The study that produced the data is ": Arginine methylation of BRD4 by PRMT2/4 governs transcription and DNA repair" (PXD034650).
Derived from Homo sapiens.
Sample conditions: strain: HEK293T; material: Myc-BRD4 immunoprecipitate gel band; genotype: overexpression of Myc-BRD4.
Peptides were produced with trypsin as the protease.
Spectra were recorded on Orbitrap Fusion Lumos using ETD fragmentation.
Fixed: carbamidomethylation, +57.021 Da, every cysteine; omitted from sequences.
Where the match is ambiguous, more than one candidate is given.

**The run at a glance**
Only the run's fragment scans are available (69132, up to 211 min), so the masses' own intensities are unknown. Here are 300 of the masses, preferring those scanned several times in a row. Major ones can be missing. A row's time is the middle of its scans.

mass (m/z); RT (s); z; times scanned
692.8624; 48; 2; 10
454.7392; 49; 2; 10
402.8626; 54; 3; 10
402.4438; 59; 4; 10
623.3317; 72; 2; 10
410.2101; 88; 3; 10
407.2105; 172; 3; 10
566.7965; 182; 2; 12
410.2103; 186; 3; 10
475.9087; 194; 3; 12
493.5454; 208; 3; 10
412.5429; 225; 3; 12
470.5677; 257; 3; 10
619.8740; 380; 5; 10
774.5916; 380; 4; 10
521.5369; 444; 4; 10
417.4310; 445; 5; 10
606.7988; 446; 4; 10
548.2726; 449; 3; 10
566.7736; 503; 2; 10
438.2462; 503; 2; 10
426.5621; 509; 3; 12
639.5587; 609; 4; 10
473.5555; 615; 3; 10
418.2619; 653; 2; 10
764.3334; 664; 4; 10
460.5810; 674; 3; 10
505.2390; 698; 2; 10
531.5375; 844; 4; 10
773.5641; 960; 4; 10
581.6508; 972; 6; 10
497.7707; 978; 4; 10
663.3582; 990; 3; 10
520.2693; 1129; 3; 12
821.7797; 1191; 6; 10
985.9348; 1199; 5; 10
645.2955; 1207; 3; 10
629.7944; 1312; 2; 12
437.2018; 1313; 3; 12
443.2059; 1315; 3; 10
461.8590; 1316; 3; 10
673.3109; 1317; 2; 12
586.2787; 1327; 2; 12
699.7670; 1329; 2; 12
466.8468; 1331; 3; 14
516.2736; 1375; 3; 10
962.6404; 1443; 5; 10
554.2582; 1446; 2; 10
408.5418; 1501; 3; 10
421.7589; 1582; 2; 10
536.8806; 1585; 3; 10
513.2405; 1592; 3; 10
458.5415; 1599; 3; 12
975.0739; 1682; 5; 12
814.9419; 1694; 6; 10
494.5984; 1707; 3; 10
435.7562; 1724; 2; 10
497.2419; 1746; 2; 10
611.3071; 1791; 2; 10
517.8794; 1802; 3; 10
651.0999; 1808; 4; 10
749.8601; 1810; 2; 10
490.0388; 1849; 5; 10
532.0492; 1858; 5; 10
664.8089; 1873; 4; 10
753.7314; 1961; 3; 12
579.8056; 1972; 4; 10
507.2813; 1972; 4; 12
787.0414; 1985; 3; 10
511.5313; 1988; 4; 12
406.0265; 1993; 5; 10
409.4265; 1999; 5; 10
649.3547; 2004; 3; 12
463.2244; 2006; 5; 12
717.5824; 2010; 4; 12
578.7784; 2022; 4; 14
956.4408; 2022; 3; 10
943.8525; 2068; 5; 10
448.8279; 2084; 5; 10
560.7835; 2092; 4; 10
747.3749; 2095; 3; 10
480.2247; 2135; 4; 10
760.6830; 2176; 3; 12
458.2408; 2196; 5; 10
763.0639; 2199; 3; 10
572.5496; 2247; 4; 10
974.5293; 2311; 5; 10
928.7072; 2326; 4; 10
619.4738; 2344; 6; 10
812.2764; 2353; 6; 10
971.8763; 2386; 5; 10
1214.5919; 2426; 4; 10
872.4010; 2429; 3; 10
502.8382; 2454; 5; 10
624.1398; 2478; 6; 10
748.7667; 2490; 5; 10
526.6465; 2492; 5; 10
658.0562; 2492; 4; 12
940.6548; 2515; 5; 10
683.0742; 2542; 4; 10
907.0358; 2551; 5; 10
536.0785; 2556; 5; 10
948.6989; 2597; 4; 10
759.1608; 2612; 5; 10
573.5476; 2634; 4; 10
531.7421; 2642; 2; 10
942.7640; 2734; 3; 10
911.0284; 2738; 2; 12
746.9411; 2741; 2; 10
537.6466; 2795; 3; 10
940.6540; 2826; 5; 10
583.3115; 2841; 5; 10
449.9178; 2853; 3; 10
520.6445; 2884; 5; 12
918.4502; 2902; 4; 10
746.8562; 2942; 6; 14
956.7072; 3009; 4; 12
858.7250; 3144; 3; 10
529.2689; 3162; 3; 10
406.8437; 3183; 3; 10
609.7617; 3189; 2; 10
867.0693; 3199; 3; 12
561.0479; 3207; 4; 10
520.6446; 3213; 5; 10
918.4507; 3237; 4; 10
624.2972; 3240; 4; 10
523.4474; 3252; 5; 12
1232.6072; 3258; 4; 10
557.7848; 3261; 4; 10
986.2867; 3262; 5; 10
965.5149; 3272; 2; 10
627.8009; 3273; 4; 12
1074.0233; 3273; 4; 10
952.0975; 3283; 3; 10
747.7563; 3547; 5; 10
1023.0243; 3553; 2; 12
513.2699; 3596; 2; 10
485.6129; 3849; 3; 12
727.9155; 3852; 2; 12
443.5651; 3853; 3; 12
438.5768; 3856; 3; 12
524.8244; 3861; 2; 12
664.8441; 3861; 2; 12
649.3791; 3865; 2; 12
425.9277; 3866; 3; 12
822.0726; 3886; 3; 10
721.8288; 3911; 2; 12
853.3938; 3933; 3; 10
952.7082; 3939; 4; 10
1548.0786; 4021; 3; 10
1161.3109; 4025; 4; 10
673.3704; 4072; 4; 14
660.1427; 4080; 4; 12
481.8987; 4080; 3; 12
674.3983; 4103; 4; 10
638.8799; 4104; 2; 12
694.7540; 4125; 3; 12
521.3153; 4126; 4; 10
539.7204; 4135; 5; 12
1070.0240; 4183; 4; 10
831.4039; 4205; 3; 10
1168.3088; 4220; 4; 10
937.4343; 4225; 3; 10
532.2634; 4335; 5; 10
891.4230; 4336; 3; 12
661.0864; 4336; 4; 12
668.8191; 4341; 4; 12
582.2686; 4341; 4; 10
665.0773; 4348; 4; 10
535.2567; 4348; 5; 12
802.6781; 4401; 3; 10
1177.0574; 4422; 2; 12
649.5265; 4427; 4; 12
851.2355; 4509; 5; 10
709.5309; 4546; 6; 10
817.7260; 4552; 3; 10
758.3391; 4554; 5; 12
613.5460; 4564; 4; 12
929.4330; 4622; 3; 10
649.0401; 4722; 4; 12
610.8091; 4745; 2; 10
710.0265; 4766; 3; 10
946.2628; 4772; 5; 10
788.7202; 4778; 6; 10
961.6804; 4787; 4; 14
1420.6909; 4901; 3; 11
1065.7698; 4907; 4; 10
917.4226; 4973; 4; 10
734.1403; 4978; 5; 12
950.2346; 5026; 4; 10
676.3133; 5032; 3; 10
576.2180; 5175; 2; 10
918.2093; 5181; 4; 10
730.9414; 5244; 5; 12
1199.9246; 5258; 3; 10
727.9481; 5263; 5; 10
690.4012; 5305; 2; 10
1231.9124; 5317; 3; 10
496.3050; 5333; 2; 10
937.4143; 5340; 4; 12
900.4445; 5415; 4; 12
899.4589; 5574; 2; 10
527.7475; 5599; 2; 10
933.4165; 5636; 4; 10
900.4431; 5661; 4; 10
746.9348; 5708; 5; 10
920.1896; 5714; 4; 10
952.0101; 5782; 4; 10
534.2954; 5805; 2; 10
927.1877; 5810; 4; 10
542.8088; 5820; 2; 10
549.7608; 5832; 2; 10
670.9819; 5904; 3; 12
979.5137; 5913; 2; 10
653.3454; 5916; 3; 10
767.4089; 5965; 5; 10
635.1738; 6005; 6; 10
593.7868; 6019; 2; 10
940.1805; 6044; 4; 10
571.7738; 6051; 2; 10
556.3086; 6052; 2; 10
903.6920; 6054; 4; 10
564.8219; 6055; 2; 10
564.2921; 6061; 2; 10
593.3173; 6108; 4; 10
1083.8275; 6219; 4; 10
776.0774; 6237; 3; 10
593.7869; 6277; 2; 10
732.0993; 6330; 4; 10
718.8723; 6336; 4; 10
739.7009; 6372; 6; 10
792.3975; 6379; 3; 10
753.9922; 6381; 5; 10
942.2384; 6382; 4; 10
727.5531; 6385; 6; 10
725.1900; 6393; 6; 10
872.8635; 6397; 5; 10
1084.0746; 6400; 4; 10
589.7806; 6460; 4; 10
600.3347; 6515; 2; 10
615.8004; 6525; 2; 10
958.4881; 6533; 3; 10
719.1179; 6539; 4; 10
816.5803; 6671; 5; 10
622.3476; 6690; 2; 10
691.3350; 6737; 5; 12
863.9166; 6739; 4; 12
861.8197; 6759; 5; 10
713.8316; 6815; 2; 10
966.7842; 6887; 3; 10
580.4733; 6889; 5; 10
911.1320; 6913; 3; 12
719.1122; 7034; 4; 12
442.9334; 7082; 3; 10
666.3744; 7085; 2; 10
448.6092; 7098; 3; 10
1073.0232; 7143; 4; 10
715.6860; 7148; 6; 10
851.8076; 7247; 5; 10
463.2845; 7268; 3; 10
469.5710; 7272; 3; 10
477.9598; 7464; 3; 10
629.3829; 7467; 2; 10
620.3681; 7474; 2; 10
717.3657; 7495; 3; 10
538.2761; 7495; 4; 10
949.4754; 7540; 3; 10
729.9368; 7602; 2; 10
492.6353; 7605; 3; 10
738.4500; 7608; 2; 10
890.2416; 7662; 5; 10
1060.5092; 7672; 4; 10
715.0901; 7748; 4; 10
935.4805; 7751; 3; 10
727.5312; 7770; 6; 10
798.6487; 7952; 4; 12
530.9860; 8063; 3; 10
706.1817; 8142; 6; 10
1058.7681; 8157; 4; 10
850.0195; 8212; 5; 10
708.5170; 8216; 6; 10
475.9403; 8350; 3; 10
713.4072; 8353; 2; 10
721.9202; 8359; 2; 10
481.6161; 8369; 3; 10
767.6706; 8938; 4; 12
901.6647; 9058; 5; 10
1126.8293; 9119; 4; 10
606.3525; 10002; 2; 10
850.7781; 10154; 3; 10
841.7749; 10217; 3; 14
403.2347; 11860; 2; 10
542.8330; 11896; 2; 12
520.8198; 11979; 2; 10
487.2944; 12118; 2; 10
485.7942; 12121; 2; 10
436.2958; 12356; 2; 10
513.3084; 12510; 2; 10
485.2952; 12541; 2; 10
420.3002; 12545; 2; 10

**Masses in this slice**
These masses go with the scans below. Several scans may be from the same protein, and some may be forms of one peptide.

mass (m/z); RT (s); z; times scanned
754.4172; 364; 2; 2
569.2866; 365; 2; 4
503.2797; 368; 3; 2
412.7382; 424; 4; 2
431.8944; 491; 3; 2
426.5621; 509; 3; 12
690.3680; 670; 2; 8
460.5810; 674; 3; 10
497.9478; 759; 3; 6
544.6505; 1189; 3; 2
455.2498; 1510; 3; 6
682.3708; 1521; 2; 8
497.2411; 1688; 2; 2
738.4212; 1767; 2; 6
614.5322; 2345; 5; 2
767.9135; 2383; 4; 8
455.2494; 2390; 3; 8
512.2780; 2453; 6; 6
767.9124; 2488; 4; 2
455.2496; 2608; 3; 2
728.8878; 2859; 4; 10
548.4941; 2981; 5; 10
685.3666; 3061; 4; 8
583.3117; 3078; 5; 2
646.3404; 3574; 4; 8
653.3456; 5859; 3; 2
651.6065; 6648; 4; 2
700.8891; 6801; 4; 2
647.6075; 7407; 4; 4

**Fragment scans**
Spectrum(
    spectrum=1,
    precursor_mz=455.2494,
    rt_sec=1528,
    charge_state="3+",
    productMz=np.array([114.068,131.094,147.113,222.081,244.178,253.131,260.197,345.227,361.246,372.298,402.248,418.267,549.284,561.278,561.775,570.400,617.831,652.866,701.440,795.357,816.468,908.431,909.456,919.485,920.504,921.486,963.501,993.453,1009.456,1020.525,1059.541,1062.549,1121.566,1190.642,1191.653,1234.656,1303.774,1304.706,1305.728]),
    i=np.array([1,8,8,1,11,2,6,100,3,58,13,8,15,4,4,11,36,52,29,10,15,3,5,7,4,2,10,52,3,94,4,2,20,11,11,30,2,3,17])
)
What it could be: {"IIKTPMDM(+15.99)GTIK": 0.99}
Source protein: Bromodomain-containing protein 4 (BRD4, O60885)
Identified fragments: {"147.113": "y1", "260.197": "y2", "361.246": "y3", "418.267": "y4", "131.094": "z1", "244.178": "z2", "345.227": "z3", "402.248": "z4", "549.284": "z5", "795.357": "z7", "993.453": "z9", "372.298": "c3", "570.400": "c5", "701.440": "c6", "816.468": "c7", "963.501": "c8", "1020.525": "c9", "1121.566": "c10", "1234.656": "c11", "617.831": "c11++"}

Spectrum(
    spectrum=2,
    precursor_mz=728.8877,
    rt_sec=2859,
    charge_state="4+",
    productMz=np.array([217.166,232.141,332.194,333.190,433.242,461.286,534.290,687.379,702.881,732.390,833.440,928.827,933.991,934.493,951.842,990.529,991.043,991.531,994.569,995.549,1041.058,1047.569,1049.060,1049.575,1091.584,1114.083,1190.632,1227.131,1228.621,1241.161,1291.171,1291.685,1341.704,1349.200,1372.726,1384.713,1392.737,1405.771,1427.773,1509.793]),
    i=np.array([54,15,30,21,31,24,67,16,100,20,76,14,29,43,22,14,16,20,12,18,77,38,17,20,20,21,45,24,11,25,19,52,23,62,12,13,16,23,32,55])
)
What it could be: {"KADTTTPTTIDPIHEPPSLPPEPKTTK": 0.99}
Source protein: Bromodomain-containing protein 4 (BRD4, O60885)
Identified fragments: {"232.141": "z2", "333.190": "z3", "461.286": "z4", "687.379": "z6", "994.569": "z9", "702.881": "z13++", "933.991": "z17++", "990.529": "z18++", "1041.058": "z19++", "1091.584": "z20++", "1190.632": "z22++", "1241.161": "z23++", "1291.685": "z24++", "1349.200": "z25++", "1384.713": "z26++", "217.166": "c2", "332.194": "c3", "433.242": "c4", "534.290": "c5", "732.390": "c7", "833.440": "c8", "934.493": "c9", "1047.569": "c10", "1372.726": "c13", "1509.793": "c14", "1114.083": "c21++", "1227.131": "c23++", "1291.171": "c24++", "1341.704": "c25++"}

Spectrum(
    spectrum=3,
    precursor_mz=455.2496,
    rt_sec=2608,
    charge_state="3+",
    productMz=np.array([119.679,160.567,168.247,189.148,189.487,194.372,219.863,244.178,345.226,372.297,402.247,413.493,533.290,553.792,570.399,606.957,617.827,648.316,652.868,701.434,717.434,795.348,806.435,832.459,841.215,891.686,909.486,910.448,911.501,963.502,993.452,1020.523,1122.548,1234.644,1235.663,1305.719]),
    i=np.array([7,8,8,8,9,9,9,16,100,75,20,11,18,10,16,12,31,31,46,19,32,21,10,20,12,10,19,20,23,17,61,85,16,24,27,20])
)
The same precursor as scan 1, but 18 min later. A modification may sit on another residue here, which would move the fragments between the two sites. The peaks in common include scan 1's c9, c11, c11++, z2, z3, z4, z7 and z9.
What it could be: {"IIKTPM(+15.99)DMGTIK": 0.99}
Source protein: Bromodomain-containing protein 4 (BRD4, O60885)
Identified fragments: {"244.178": "z2", "345.226": "z3", "402.247": "z4", "533.290": "z5", "648.316": "z6", "795.348": "z7", "993.452": "z9", "372.297": "c3", "570.399": "c5", "717.434": "c6", "832.459": "c7", "963.502": "c8", "1020.523": "c9", "1234.644": "c11", "617.827": "c11++", "1122.548": "z10+H"}

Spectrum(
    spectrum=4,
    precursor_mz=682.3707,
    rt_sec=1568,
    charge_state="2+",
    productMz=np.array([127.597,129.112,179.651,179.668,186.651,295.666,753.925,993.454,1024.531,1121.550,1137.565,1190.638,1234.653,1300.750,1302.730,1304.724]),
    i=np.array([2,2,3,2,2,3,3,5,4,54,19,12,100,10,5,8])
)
What it could be: {"IIKTPM(+15.99)DMGTIK": 0.45, "IIKTPMDM(+15.99)GTIK": 0.45}
Source protein: Bromodomain-containing protein 4 (BRD4, O60885)
Identified fragments under the best match: {"1137.565": "y10", "993.454": "z9", "1121.550": "c10", "1234.653": "c11"}

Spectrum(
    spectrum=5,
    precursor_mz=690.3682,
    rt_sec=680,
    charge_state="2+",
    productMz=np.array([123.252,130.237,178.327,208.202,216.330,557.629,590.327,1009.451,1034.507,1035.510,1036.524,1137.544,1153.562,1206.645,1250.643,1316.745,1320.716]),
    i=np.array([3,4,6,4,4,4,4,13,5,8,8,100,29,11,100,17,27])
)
Against scan 3, the neutral mass is about 15.99 Da heavier. Moved by the same mass: scan 3's c9 to 1036.524, c11 to 1250.643, z9 to 1009.451.
What it could be: {"IIKTPM(+15.99)DM(+15.99)GTIK": 0.90}
Source protein: Bromodomain-containing protein 4 (BRD4, O60885)
Identified fragments: {"1153.562": "y10", "1009.451": "z9", "1036.524": "c9", "1137.544": "c10", "1250.643": "c11", "1035.510": "c9-H"}

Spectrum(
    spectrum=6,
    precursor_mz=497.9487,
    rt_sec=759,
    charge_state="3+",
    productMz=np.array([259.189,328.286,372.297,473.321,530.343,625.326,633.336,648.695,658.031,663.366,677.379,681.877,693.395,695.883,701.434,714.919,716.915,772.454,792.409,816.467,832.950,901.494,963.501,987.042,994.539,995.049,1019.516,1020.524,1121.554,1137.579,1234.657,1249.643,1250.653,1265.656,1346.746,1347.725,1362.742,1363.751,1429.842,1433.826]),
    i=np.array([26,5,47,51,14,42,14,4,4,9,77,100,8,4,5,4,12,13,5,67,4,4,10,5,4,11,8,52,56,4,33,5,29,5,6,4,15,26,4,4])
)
Compared with scan 3, the neutral mass is about 128.10 Da heavier. Shared peaks include that scan's c3, c8, c9 and c11. Moved by the same mass, divided by the ion's charge: that scan's c11++ to 681.877 (c12++ here), z3 to 473.321 (z4 here), z4 to 530.343 (z5 here).
What it could be: {"IIKTPMDM(+15.99)GTIKK": 0.99}
Source protein: Bromodomain-containing protein 4 (BRD4, O60885)
Identified fragments: {"693.395": "y6", "1265.656": "y11", "259.189": "z2", "473.321": "z4", "530.343": "z5", "677.379": "z6", "792.409": "z7", "1249.643": "z11", "625.326": "z11++", "372.297": "c3", "701.434": "c6", "816.467": "c7", "963.501": "c8", "1020.524": "c9", "1234.657": "c11", "1362.742": "c12", "681.877": "c12++", "1250.653": "z11+H", "1019.516": "c9-H"}

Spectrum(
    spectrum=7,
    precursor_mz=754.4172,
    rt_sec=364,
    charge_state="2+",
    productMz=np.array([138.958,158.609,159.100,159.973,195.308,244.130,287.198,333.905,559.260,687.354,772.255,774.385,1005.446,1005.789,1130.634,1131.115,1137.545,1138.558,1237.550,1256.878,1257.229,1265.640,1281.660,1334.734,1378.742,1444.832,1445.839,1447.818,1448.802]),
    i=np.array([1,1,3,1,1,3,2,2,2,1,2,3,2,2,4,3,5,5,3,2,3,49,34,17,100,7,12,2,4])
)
What it could be: {"IIKTPM(+15.99)DM(+15.99)GTIKK": 0.75}
Source protein: Bromodomain-containing protein 4 (BRD4, O60885), if the peptide is right
Identified fragments: {"1281.660": "y11", "1265.640": "z11", "1137.545": "c10", "1378.742": "c12", "1138.558": "c10 M+1"}

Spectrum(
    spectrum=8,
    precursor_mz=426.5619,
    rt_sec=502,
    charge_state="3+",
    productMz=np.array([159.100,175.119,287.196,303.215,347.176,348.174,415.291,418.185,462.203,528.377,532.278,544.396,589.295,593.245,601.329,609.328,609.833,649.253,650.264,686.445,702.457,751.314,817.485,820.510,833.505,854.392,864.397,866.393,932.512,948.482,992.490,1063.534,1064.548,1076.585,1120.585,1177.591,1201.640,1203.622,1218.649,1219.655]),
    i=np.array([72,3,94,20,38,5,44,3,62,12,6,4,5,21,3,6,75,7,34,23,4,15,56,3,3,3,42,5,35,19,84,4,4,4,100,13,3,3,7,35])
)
What it could be: {"TPMDMGTIKKR": 0.99}
Source protein: Bromodomain-containing protein 4 (BRD4, O60885)
Identified fragments: {"175.119": "y1", "303.215": "y2", "544.396": "y4", "833.505": "y7", "159.100": "z1", "287.196": "z2", "415.291": "z3", "528.377": "z4", "686.445": "z6", "817.485": "z7", "932.512": "z8", "532.278": "z9++", "347.176": "c3", "462.203": "c4", "593.245": "c5", "650.264": "c6", "751.314": "c7", "864.397": "c8", "992.490": "c9", "1120.585": "c10", "649.253": "c6-H"}

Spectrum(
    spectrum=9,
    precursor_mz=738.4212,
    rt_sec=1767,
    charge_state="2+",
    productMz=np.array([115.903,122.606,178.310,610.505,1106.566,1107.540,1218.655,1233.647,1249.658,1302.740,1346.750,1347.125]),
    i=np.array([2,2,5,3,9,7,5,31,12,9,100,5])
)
Against scan 6, the neutral mass is about 16.00 Da lighter. Shifted by that mass: that scan's c11 to 1218.655, c12 to 1346.750, z11 to 1233.647.
What it could be: {"IIKTPMDMGTIKK": 0.90}
Source protein: Bromodomain-containing protein 4 (BRD4, O60885)
Identified fragments: {"1249.658": "y11", "1233.647": "z11", "1218.655": "c11", "1346.750": "c12", "1106.566": "z10+H"}

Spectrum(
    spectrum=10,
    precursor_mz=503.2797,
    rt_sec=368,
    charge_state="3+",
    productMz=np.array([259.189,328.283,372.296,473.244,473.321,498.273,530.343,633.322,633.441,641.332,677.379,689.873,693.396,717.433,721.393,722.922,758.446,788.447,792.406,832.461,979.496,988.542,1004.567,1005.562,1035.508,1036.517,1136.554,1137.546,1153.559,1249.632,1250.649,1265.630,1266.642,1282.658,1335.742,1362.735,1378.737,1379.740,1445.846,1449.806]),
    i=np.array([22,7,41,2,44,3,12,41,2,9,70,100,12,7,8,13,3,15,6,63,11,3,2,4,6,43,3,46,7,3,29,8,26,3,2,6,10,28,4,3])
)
Relative to scan 6, this peptide measures about 15.99 Da heavier. Recurring here: that scan's c3, z2, z4, z5, z6 and z7. Shifted by that mass: that scan's c6 to 717.433, c7 to 832.461, c8 to 979.496, c9 to 1036.517, c11 to 1250.649.
What it could be: {"IIKTPM(+15.99)DM(+15.99)GTIKK": 0.99}
Source protein: Bromodomain-containing protein 4 (BRD4, O60885)
Identified fragments: {"693.396": "y6", "1153.559": "y10", "259.189": "z2", "473.321": "z4", "530.343": "z5", "677.379": "z6", "792.406": "z7", "1265.630": "z11", "633.322": "z11++", "372.296": "c3", "717.433": "c6", "832.461": "c7", "979.496": "c8", "1036.517": "c9", "1250.649": "c11", "1378.737": "c12", "689.873": "c12++", "1266.642": "z11+H", "1035.508": "c9-H", "1136.554": "c10-H"}

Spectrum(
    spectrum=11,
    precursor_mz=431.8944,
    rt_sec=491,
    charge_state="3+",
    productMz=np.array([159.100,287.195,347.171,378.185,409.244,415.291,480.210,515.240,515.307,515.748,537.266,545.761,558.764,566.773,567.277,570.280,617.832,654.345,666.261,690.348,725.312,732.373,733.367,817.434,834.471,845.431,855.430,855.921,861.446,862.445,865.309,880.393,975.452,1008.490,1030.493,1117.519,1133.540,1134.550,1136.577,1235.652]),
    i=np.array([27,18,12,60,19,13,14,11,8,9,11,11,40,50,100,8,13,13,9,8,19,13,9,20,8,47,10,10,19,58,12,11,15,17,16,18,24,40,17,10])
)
Relative to scan 8, the neutral mass is about 16.00 Da heavier. The peaks in common include scan 8's c3, z1, z2 and z3. Moved by the same mass: scan 8's c6 to 666.261, c8 to 880.393, c9 to 1008.490, c10 to 1136.577.
What it could be: {"TPMDM(+15.99)GTIKKR": 0.60, "TPM(+15.99)DMGTIKKR": 0.30}
Source protein: Bromodomain-containing protein 4 (BRD4, O60885)
Identified fragments under the best match: {"159.100": "z1", "287.195": "z2", "415.291": "z3", "347.171": "c3", "666.261": "c6", "880.393": "c8", "1008.490": "c9", "1136.577": "c10"}

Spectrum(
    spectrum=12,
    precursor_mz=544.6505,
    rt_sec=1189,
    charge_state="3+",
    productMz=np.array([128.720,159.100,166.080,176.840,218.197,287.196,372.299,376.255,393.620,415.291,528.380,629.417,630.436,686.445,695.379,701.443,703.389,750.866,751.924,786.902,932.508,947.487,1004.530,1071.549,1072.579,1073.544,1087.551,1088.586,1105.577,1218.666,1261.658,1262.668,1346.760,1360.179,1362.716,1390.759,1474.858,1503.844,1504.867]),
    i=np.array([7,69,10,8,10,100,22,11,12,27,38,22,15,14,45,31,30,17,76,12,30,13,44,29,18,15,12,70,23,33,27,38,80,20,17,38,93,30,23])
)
Relative to scan 8, this peptide measures about 354.27 Da heavier. Recurring here: scan 8's z1, z2, z3, z4, z6 and z8. Moved by the same mass: that scan's c3 to 701.443 (c6 here), c6 to 1004.530 (c9 here), c7 to 1105.577 (c10 here), c8 to 1218.666 (c11 here), c9 to 1346.760 (c12 here).
What it could be: {"IIKTPMDMGTIKKR": 0.99}
Source protein: Bromodomain-containing protein 4 (BRD4, O60885)
Identified fragments: {"159.100": "z1", "287.196": "z2", "415.291": "z3", "528.380": "z4", "629.417": "z5", "686.445": "z6", "932.508": "z8", "1261.658": "z11", "695.379": "z12++", "751.924": "z13++", "372.299": "c3", "701.443": "c6", "1004.530": "c9", "1105.577": "c10", "1218.666": "c11", "1346.760": "c12", "1474.858": "c13", "630.436": "z5+H", "1262.668": "z11+H", "1390.759": "z12+H", "1503.844": "z13+H"}

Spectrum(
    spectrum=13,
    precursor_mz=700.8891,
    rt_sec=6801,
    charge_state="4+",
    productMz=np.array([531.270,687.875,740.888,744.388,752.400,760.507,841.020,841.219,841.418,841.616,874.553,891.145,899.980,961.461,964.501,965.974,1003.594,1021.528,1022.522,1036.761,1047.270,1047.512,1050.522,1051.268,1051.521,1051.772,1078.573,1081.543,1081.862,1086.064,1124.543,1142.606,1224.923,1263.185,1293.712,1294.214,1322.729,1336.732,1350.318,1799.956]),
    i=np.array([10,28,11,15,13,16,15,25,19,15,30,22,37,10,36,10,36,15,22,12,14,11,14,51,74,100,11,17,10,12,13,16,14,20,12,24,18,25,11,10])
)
What it could be: {"LFLQKINELPTEETEIMIVQAKGR": 0.90}
Source protein: Bromodomain-containing protein 4 (BRD4, O60885)
Identified fragments: {"744.388": "z13++", "899.980": "z16++", "964.501": "z17++", "1021.528": "z18++", "891.145": "z23+++", "760.507": "c6", "874.553": "c7", "1003.594": "c8", "1293.712": "c22++", "1799.956": "z16+H", "1294.214": "c22++ M+1"}

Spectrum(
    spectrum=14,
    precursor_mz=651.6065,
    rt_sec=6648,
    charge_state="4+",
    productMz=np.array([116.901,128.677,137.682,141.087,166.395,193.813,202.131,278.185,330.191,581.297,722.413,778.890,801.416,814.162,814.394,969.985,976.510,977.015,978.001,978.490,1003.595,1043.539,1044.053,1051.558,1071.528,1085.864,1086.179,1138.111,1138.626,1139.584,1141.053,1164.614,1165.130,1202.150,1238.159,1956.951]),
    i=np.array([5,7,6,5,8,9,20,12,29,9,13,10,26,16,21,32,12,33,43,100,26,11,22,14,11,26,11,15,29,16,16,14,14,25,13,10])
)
What it could be: {"LFLQKINELPTEETEIM(+15.99)IVQAK": 0.90}
Source protein: Bromodomain-containing protein 4 (BRD4, O60885)
Identified fragments: {"202.131": "z2", "330.191": "z3", "581.297": "z10++", "801.416": "z14++", "1043.539": "z18++", "278.185": "c2", "1003.595": "c8", "722.413": "c12++", "1138.111": "c19++", "1202.150": "c20++"}

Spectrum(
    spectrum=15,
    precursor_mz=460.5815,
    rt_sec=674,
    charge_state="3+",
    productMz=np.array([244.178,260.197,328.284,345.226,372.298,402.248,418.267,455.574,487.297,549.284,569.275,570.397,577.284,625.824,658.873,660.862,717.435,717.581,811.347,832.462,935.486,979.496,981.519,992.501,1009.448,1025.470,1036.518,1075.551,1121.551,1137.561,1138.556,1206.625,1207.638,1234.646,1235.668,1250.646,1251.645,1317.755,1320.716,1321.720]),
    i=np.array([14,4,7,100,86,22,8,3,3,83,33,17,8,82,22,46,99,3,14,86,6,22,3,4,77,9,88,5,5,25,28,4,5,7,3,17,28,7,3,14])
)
Same neutral mass as scan 5, at another charge and at about the same time. Shared peaks include that scan's c9, c10, c11 and z9.
What it could be: {"IIKTPM(+15.99)DM(+15.99)GTIK": 0.99}
Source protein: Bromodomain-containing protein 4 (BRD4, O60885)
Identified fragments: {"260.197": "y2", "418.267": "y4", "1025.470": "y9", "244.178": "z2", "345.226": "z3", "402.248": "z4", "549.284": "z5", "811.347": "z7", "1009.448": "z9", "372.298": "c3", "570.397": "c5", "717.435": "c6", "832.462": "c7", "979.496": "c8", "1036.518": "c9", "1137.561": "c10", "1250.646": "c11", "625.824": "c11++", "1138.556": "z10+H"}

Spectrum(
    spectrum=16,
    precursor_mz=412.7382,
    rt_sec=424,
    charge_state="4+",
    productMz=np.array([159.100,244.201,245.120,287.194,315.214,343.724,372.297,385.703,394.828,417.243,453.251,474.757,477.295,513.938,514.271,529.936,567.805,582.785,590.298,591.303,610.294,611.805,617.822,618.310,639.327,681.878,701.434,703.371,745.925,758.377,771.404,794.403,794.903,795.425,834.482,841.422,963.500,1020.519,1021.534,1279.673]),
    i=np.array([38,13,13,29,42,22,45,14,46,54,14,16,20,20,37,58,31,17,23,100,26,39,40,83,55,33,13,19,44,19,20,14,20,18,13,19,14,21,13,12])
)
Relative to scan 12, this peptide measures about 15.99 Da heavier. Recurring here: scan 12's c3, c6, z1 and z2. Moved by the same mass, divided by the ion's charge: that scan's c9 to 1020.519, z12++ to 703.371.
What it could be: {"IIKTPMDM(+15.99)GTIKKR": 0.99}
Source protein: Bromodomain-containing protein 4 (BRD4, O60885)
Identified fragments: {"159.100": "z1", "287.194": "z2", "315.214": "z5++", "343.724": "z6++", "417.243": "z7++", "474.757": "z8++", "639.327": "z11++", "703.371": "z12++", "244.201": "c2", "372.297": "c3", "701.434": "c6", "963.500": "c8", "1020.519": "c9", "617.822": "c11++", "681.878": "c12++", "745.925": "c13++", "834.482": "z7+H"}

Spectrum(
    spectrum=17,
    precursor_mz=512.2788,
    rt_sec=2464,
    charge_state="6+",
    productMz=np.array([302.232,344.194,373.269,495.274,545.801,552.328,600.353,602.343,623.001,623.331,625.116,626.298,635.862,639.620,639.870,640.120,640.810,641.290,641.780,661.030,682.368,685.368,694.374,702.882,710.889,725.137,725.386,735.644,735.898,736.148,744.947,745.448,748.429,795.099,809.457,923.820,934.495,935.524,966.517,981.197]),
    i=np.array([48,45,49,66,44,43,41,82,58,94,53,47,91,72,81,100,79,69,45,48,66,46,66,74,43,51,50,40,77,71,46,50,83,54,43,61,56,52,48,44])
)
What it could be: {"RKADTTTPTTIDPIHEPPSLPPEPKTTK": 0.90}
Source protein: Bromodomain-containing protein 4 (BRD4, O60885)
Identified fragments: {"344.194": "z6++", "702.882": "z13++", "623.001": "z17+++", "694.374": "z19+++", "302.232": "c2", "373.269": "c3", "495.274": "c9++", "545.801": "c10++", "602.343": "c11++", "795.099": "c22+++", "623.331": "z17+++ M+1"}

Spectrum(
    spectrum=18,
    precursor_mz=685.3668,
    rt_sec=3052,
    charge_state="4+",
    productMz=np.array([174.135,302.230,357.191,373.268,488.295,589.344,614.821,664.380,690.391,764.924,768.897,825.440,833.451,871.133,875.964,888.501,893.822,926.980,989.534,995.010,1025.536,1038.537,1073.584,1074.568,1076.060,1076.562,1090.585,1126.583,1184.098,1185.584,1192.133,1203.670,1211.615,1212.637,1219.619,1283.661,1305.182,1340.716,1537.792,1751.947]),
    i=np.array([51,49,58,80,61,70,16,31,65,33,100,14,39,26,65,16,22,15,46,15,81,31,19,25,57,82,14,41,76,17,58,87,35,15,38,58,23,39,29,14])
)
What it could be: {"RKADTTTPTTIDPIHEPPSLPPEPK": 0.99}
Source protein: Bromodomain-containing protein 4 (BRD4, O60885)
Identified fragments: {"1340.716": "y12", "357.191": "z3", "664.380": "z6", "1074.568": "z10", "1211.615": "z11", "768.897": "z14++", "825.440": "z15++", "875.964": "z16++", "1025.536": "z19++", "1076.060": "z20++", "1126.583": "z21++", "1184.098": "z22++", "1219.619": "z23++", "1283.661": "z24++", "174.135": "c1", "302.230": "c2", "373.268": "c3", "488.295": "c4", "589.344": "c5", "690.391": "c6", "888.501": "c8", "989.534": "c9", "1090.585": "c10", "1203.670": "c11", "764.924": "c14++", "833.451": "c15++", "1038.537": "c19++", "1192.133": "c22++", "1305.182": "c24++", "1537.792": "z14+H", "1076.562": "z20++ M+1"}

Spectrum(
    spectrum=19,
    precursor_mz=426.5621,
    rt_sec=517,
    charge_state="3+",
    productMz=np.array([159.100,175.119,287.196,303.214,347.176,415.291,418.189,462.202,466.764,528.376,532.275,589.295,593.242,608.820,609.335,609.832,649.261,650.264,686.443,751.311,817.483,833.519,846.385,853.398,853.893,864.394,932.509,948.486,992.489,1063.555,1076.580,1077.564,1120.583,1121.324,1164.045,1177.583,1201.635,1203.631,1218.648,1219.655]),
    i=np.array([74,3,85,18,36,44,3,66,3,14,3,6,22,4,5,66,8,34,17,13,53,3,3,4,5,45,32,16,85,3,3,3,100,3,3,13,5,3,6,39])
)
The same precursor as scan 8 and at about the same time. The peaks in common include scan 8's z1, z2, z3, z4, z6, z7, z8 and z9++.
What it could be: {"TPMDMGTIKKR": 0.99}
Source protein: Bromodomain-containing protein 4 (BRD4, O60885)
Identified fragments: {"175.119": "y1", "303.214": "y2", "159.100": "z1", "287.196": "z2", "415.291": "z3", "528.376": "z4", "686.443": "z6", "817.483": "z7", "932.509": "z8", "466.764": "z8++", "1063.555": "z9", "532.275": "z9++", "347.176": "c3", "462.202": "c4", "593.242": "c5", "650.264": "c6", "751.311": "c7", "864.394": "c8", "992.489": "c9", "1120.583": "c10", "649.261": "c6-H"}

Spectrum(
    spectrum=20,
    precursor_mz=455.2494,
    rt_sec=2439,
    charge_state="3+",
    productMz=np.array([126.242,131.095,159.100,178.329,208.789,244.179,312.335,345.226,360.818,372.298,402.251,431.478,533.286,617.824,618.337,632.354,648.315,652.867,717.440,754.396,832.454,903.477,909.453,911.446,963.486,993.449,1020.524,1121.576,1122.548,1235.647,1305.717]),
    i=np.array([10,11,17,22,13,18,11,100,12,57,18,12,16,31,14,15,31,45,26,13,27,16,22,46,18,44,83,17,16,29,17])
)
The same precursor as scan 1, but 15 min later. A modification may sit on another residue here, which would move the fragments between the two sites. Recurring here: that scan's c9, c10, c11++, z1, z2, z3, z4 and z9.
What it could be: {"IIKTPM(+15.99)DMGTIK": 0.99}
Source protein: Bromodomain-containing protein 4 (BRD4, O60885)
Identified fragments: {"131.095": "z1", "244.179": "z2", "345.226": "z3", "402.251": "z4", "533.286": "z5", "648.315": "z6", "993.449": "z9", "372.298": "c3", "717.440": "c6", "832.454": "c7", "963.486": "c8", "1020.524": "c9", "1121.576": "c10", "617.824": "c11++", "1122.548": "z10+H", "1235.647": "z11+H"}

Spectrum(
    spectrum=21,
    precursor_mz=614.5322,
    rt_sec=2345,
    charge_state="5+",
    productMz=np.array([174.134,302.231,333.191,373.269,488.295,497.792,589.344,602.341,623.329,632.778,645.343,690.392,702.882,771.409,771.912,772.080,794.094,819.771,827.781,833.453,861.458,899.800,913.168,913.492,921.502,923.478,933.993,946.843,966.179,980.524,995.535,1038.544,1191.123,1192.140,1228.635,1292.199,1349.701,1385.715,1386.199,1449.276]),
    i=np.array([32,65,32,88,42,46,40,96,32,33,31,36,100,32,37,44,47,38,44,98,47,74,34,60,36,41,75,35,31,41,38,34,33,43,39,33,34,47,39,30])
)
Same neutral mass as scan 17, at another charge, but 2 min earlier. The peaks in common include scan 17's c2, c3, c11++ and z13++.
What it could be: {"RKADTTTPTTIDPIHEPPSLPPEPKTTK": 0.99}
Source protein: Bromodomain-containing protein 4 (BRD4, O60885)
Identified fragments: {"333.191": "z3", "497.792": "z9++", "702.882": "z13++", "771.409": "z14++", "933.993": "z17++", "794.094": "z22+++", "827.781": "z23+++", "861.458": "z24+++", "899.800": "z25+++", "923.478": "z26+++", "966.179": "z27+++", "174.134": "c1", "302.231": "c2", "373.269": "c3", "488.295": "c4", "589.344": "c5", "690.392": "c6", "602.341": "c11++", "833.453": "c15++", "1038.544": "c19++", "1192.140": "c22++", "946.843": "c26+++", "980.524": "c27+++", "771.912": "z14++ M+1"}

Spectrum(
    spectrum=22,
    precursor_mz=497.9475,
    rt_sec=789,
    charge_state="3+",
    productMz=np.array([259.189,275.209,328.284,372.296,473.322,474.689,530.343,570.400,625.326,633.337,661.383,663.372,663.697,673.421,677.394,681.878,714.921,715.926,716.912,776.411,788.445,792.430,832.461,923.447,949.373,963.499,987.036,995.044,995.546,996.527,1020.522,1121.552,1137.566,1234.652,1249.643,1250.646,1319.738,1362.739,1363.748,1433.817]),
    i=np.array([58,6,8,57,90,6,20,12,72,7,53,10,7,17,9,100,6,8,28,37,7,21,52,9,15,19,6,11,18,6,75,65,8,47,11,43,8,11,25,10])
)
Same precursor as scan 6 and at about the same time. A modification may sit on another residue here, which would move the fragments between the two sites. Shared peaks include that scan's c11, c12, c12++, z2, z4, z5, z11 and z11++.
What it could be: {"IIKTPM(+15.99)DMGTIKK": 0.99}
Source protein: Bromodomain-containing protein 4 (BRD4, O60885)
Identified fragments: {"275.209": "y2", "792.430": "y7", "1137.566": "y10", "259.189": "z2", "473.322": "z4", "530.343": "z5", "661.383": "z6", "776.411": "z7", "923.447": "z8", "1249.643": "z11", "625.326": "z11++", "372.296": "c3", "570.400": "c5", "832.461": "c7", "963.499": "c8", "1020.522": "c9", "1234.652": "c11", "1362.739": "c12", "681.878": "c12++", "1250.646": "z11+H"}

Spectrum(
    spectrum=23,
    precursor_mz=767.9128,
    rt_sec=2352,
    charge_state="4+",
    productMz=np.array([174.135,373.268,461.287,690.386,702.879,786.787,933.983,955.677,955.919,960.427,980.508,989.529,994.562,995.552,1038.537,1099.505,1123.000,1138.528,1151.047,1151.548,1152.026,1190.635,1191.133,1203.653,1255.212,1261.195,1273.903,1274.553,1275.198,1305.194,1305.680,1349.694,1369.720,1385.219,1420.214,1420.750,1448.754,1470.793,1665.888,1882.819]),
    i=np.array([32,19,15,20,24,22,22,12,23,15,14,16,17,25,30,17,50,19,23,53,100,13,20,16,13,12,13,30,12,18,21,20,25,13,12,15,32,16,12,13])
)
The same neutral mass as scan 21, in a different charge state and at about the same time. Shared peaks include scan 21's c1, c3, c6, c19++, c27+++, z13++ and z17++.
What it could be: {"RKADTTTPTTIDPIHEPPSLPPEPKTTK": 0.90}
Source protein: Bromodomain-containing protein 4 (BRD4, O60885)
Identified fragments: {"461.287": "z4", "994.562": "z9", "702.879": "z13++", "933.983": "z17++", "1190.635": "z22++", "1448.754": "z27++", "174.135": "c1", "373.268": "c3", "690.386": "c6", "989.529": "c9", "1203.653": "c11", "1665.888": "c15", "1038.537": "c19++", "1305.194": "c24++", "980.508": "c27+++", "1191.133": "z22++ M+1"}

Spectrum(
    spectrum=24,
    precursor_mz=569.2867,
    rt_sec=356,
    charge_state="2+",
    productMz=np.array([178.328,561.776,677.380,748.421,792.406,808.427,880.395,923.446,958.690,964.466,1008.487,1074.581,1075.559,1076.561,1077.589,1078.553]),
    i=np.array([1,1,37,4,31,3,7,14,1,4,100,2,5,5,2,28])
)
Against scan 22, this peptide measures about 354.26 Da lighter. Recurring here: scan 22's z8. Shifted by that mass: scan 22's c11 to 880.395 (c8 here), c12 to 1008.487 (c9 here).
What it could be: {"TPMDM(+15.99)GTIKK": 0.99}
Source protein: Bromodomain-containing protein 4 (BRD4, O60885)
Identified fragments: {"808.427": "y7", "677.380": "z6", "792.406": "z7", "923.446": "z8", "880.395": "c8", "1008.487": "c9"}

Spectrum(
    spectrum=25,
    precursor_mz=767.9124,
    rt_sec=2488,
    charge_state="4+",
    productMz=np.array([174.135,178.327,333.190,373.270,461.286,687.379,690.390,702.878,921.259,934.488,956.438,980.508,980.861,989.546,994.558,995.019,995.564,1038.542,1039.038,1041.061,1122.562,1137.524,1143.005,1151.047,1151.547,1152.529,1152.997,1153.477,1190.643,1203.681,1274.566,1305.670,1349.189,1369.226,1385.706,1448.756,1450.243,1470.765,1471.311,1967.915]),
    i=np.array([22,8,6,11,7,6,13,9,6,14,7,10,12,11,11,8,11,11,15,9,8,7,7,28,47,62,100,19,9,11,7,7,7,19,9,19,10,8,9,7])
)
Same precursor as scan 23, but 2 min later. Recurring here: scan 23's c9, c19++, c27+++, z4, z9, z13++, z22++ and z27++.
What it could be: {"RKADTTTPTTIDPIHEPPSLPPEPKTTK": 0.90}
Source protein: Bromodomain-containing protein 4 (BRD4, O60885)
Identified fragments: {"333.190": "z3", "461.286": "z4", "687.379": "z6", "994.558": "z9", "702.878": "z13++", "1041.061": "z19++", "1190.643": "z22++", "1349.189": "z25++", "1448.756": "z27++", "174.135": "c1", "373.270": "c3", "690.390": "c6", "989.546": "c9", "1203.681": "c11", "995.019": "c18++", "1038.542": "c19++", "1369.226": "c25++", "980.508": "c27+++", "995.564": "z9 M+1", "1039.038": "c19++ M+1"}

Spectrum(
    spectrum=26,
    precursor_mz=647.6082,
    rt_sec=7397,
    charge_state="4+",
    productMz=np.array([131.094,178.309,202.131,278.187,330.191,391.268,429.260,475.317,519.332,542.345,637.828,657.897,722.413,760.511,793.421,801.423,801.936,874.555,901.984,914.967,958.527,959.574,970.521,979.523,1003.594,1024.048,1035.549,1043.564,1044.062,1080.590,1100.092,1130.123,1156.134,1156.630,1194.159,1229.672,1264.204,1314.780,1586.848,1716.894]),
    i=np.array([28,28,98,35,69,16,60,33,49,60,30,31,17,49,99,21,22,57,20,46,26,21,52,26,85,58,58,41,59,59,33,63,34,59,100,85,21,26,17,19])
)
Against scan 14, the neutral mass is about 15.99 Da lighter. Shared peaks include scan 14's c2, c8, c12++, z2 and z3. Moved by the same mass, divided by the ion's charge: that scan's c19++ to 1130.123, c20++ to 1194.159, z14++ to 793.421, z18++ to 1035.549.
What it could be: {"LFLQKINELPTEETEIMIVQAK": 0.99}
Source protein: Bromodomain-containing protein 4 (BRD4, O60885)
Identified fragments: {"131.094": "z1", "202.131": "z2", "330.191": "z3", "429.260": "z4", "542.345": "z5", "637.828": "z11++", "793.421": "z14++", "914.967": "z16++", "1035.549": "z18++", "1156.134": "z20++", "278.187": "c2", "391.268": "c3", "519.332": "c4", "760.511": "c6", "874.555": "c7", "1003.594": "c8", "1314.780": "c11", "657.897": "c11++", "722.413": "c12++", "901.984": "c15++", "958.527": "c16++", "1024.048": "c17++", "1080.590": "c18++", "1130.123": "c19++", "1194.159": "c20++", "1229.672": "c21++", "1586.848": "z14+H", "1156.630": "z20++ M+1"}

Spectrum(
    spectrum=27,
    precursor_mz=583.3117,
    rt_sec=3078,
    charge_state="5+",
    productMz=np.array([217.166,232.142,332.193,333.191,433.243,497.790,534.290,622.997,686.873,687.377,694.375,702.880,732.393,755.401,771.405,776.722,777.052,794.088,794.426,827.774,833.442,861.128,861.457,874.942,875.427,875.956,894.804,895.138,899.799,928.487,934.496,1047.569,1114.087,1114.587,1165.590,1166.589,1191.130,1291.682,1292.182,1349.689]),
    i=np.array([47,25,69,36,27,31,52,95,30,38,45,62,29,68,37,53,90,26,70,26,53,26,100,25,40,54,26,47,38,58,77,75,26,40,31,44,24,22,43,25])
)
Same neutral mass as scan 2, in a different charge state, but 4 min later. The peaks in common include that scan's c9, c10, c21++, z2, z3, z6, z13++ and z24++.
What it could be: {"KADTTTPTTIDPIHEPPSLPPEPKTTK": 0.99}
Source protein: Bromodomain-containing protein 4 (BRD4, O60885)
Identified fragments: {"232.142": "z2", "333.191": "z3", "687.377": "z6", "497.790": "z9++", "702.880": "z13++", "771.405": "z14++", "622.997": "z17+++", "694.375": "z19+++", "794.088": "z22+++", "827.774": "z23+++", "1291.682": "z24++", "861.457": "z24+++", "899.799": "z25+++", "217.166": "c2", "332.193": "c3", "433.243": "c4", "534.290": "c5", "732.393": "c7", "833.442": "c8", "934.496": "c9", "1047.569": "c10", "686.873": "c13++", "755.401": "c14++", "1114.087": "c21++", "861.128": "c24+++", "894.804": "c25+++", "928.487": "c26+++", "794.426": "z22+++ M+1", "895.138": "c25+++ M+1", "1114.587": "c21++ M+1", "1292.182": "z24++ M+1"}

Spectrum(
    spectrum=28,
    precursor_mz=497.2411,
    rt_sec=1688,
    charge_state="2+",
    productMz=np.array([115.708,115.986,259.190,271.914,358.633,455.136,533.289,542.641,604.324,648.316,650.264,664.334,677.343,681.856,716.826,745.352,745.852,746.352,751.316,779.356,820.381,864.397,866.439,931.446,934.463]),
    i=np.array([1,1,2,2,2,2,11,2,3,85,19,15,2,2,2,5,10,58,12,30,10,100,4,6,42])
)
Relative to scan 8, the neutral mass is about 284.20 Da lighter. The peaks in common include scan 8's c6, c7 and c8. Moved by the same mass: scan 8's z7 to 533.289 (z5 here), z8 to 648.316 (z6 here).
What it could be: {"TPMDMGTIK": 0.99}
Source protein: Bromodomain-containing protein 4 (BRD4, O60885)
Identified fragments: {"664.334": "y6", "533.289": "z5", "648.316": "z6", "779.356": "z7", "650.264": "c6", "751.316": "c7", "864.397": "c8"}

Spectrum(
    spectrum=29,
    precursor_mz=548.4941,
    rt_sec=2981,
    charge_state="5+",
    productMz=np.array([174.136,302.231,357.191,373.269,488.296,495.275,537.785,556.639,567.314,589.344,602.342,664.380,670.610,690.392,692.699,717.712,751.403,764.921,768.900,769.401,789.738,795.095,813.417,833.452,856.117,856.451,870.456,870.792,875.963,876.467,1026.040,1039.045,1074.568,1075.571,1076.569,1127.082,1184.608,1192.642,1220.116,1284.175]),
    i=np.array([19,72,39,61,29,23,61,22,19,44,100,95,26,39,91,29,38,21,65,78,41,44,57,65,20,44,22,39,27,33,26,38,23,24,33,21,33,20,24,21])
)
Same neutral mass as scan 18, at another charge. Recurring here: that scan's c6, c14++, c15++, z3, z6, z10, z14++ and z16++.
What it could be: {"RKADTTTPTTIDPIHEPPSLPPEPK": 0.99}
Source protein: Bromodomain-containing protein 4 (BRD4, O60885)
Identified fragments: {"567.314": "y5", "357.191": "z3", "664.380": "z6", "1074.568": "z10", "537.785": "z10++", "768.900": "z14++", "875.963": "z16++", "717.712": "z20+++", "789.738": "z22+++", "813.417": "z23+++", "856.117": "z24+++", "174.136": "c1", "302.231": "c2", "373.269": "c3", "488.296": "c4", "589.344": "c5", "690.392": "c6", "495.275": "c9++", "602.342": "c11++", "764.921": "c14++", "833.452": "c15++", "692.699": "c19+++", "795.095": "c22+++", "870.456": "c24+++", "1075.571": "z10+H", "769.401": "z14++ M+1", "856.451": "z24+++ M+1", "870.792": "c24+++ M+1", "876.467": "z16++ M+1"}

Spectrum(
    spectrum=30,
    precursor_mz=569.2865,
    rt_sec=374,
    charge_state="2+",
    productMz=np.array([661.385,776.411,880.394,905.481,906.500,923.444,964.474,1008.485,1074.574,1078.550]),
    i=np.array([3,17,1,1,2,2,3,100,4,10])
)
The same precursor as scan 24 and at about the same time. A modification may sit on another residue here, which would move the fragments between the two sites. The peaks in common include that scan's c8, c9 and z8.
What it could be: {"TPM(+15.99)DMGTIKK": 0.99}
Source protein: Bromodomain-containing protein 4 (BRD4, O60885)
Identified fragments: {"661.385": "z6", "776.411": "z7", "923.444": "z8", "880.394": "c8", "1008.485": "c9"}

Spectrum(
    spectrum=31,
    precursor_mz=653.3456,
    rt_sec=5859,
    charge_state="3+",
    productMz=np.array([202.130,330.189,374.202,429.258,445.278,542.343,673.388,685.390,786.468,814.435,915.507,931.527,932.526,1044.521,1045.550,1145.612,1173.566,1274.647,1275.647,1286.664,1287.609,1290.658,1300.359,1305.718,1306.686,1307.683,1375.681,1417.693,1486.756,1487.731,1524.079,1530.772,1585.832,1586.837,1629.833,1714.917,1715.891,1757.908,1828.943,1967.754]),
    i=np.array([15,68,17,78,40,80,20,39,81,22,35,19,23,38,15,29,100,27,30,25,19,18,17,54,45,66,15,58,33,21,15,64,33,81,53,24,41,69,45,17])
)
Relative to scan 26, this peptide measures about 629.39 Da lighter. The peaks in common include scan 26's z2, z3, z4 and z5. Moved by the same mass: scan 26's c8 to 374.202 (c3 here), c11 to 685.390 (c6 here).
What it could be: {"INELPTEETEIMIVQAK": 0.99}
Source protein: Bromodomain-containing protein 4 (BRD4, O60885)
Identified fragments: {"445.278": "y4", "931.527": "y8", "1290.658": "y11", "202.130": "z2", "330.189": "z3", "429.258": "z4", "542.343": "z5", "673.388": "z6", "786.468": "z7", "915.507": "z8", "1145.612": "z10", "1274.647": "z11", "1375.681": "z12", "1585.832": "z14", "374.202": "c3", "685.390": "c6", "814.435": "c7", "1044.521": "c9", "1173.566": "c10", "1286.664": "c11", "1417.693": "c12", "1530.772": "c13", "1629.833": "c14", "1757.908": "c15", "1828.943": "c16", "1275.647": "z11+H", "1586.837": "z14+H", "1715.891": "z15+H"}

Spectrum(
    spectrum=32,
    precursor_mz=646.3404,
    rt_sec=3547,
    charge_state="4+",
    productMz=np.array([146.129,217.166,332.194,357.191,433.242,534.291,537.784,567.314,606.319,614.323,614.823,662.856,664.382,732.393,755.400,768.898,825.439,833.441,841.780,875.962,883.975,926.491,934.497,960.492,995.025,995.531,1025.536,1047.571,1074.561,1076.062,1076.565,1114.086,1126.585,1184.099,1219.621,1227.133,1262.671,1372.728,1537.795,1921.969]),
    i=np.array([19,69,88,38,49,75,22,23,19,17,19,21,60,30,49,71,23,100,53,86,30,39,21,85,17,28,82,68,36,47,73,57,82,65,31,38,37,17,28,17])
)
Against scan 29, this peptide measures about 156.10 Da lighter. The peaks in common include that scan's z3, z6, z10, z10++, z14++ and z16++. Shifted by that mass: scan 29's c2 to 146.129 (c1 here), c3 to 217.166 (c2 here), c4 to 332.194 (c3 here), c5 to 433.242 (c4 here), c6 to 534.291 (c5 here).
What it could be: {"KADTTTPTTIDPIHEPPSLPPEPK": 0.99}
Source protein: Bromodomain-containing protein 4 (BRD4, O60885)
Identified fragments: {"567.314": "y5", "357.191": "z3", "664.382": "z6", "1074.561": "z10", "537.784": "z10++", "606.319": "z11++", "662.856": "z12++", "768.898": "z14++", "825.439": "z15++", "875.962": "z16++", "926.491": "z17++", "1025.536": "z19++", "1076.062": "z20++", "1126.585": "z21++", "1184.099": "z22++", "1219.621": "z23++", "146.129": "c1", "217.166": "c2", "332.194": "c3", "433.242": "c4", "534.291": "c5", "732.393": "c7", "833.441": "c8", "1047.571": "c10", "1372.728": "c13", "755.400": "c14++", "960.492": "c18++", "1114.086": "c21++", "1227.133": "c23++", "1537.795": "z14+H", "1076.565": "z20++ M+1"}

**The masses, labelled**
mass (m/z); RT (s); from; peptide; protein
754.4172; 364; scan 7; IIKTPM(+15.99)DM(+15.99)GTIKK (uncertain); BRD4, if the peptide is right
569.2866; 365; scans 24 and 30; TPMDM(+15.99)GTIKK; BRD4
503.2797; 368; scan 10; IIKTPM(+15.99)DM(+15.99)GTIKK; BRD4
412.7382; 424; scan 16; IIKTPMDM(+15.99)GTIKKR; BRD4
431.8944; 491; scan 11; TPMDM(+15.99)GTIKKR (site uncertain); BRD4
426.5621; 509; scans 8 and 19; TPMDMGTIKKR; BRD4
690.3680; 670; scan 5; IIKTPM(+15.99)DM(+15.99)GTIK; BRD4
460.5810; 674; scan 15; IIKTPM(+15.99)DM(+15.99)GTIK; BRD4
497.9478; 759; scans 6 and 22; IIKTPMDM(+15.99)GTIKK; BRD4
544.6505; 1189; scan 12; IIKTPMDMGTIKKR; BRD4
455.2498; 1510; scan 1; IIKTPMDM(+15.99)GTIK; BRD4
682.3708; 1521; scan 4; IIKTPM(+15.99)DMGTIK (site uncertain); BRD4
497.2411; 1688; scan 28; TPMDMGTIK; BRD4
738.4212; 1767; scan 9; IIKTPMDMGTIKK; BRD4
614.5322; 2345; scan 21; RKADTTTPTTIDPIHEPPSLPPEPKTTK; BRD4
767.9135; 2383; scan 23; RKADTTTPTTIDPIHEPPSLPPEPKTTK; BRD4
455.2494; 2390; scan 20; IIKTPM(+15.99)DMGTIK; BRD4
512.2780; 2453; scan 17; RKADTTTPTTIDPIHEPPSLPPEPKTTK; BRD4
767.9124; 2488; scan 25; RKADTTTPTTIDPIHEPPSLPPEPKTTK; BRD4
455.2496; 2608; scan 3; IIKTPM(+15.99)DMGTIK; BRD4
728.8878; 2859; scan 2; KADTTTPTTIDPIHEPPSLPPEPKTTK; BRD4
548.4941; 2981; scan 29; RKADTTTPTTIDPIHEPPSLPPEPK; BRD4
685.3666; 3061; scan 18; RKADTTTPTTIDPIHEPPSLPPEPK; BRD4
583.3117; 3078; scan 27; KADTTTPTTIDPIHEPPSLPPEPKTTK; BRD4
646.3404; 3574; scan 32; KADTTTPTTIDPIHEPPSLPPEPK; BRD4
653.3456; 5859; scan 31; INELPTEETEIMIVQAK; BRD4
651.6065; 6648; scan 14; LFLQKINELPTEETEIM(+15.99)IVQAK; BRD4
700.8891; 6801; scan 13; LFLQKINELPTEETEIMIVQAKGR; BRD4
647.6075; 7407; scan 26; LFLQKINELPTEETEIMIVQAK; BRD4

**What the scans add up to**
- Scans 1, 2, 3, 4, 5, 6, 8, 9, 10, 11, 12, 13, 14, 15, 16, 17, 18, 19, 20, 21, 22, 23, 24, 25, 26, 27, 28, 29, 30, 31 and 32: 13 peptides of Bromodomain-containing protein 4 (BRD4, O60885). These scans cover residues 100-113, 156-179 and 290-317 of its 1362 residues. Scan 7 may belong here too.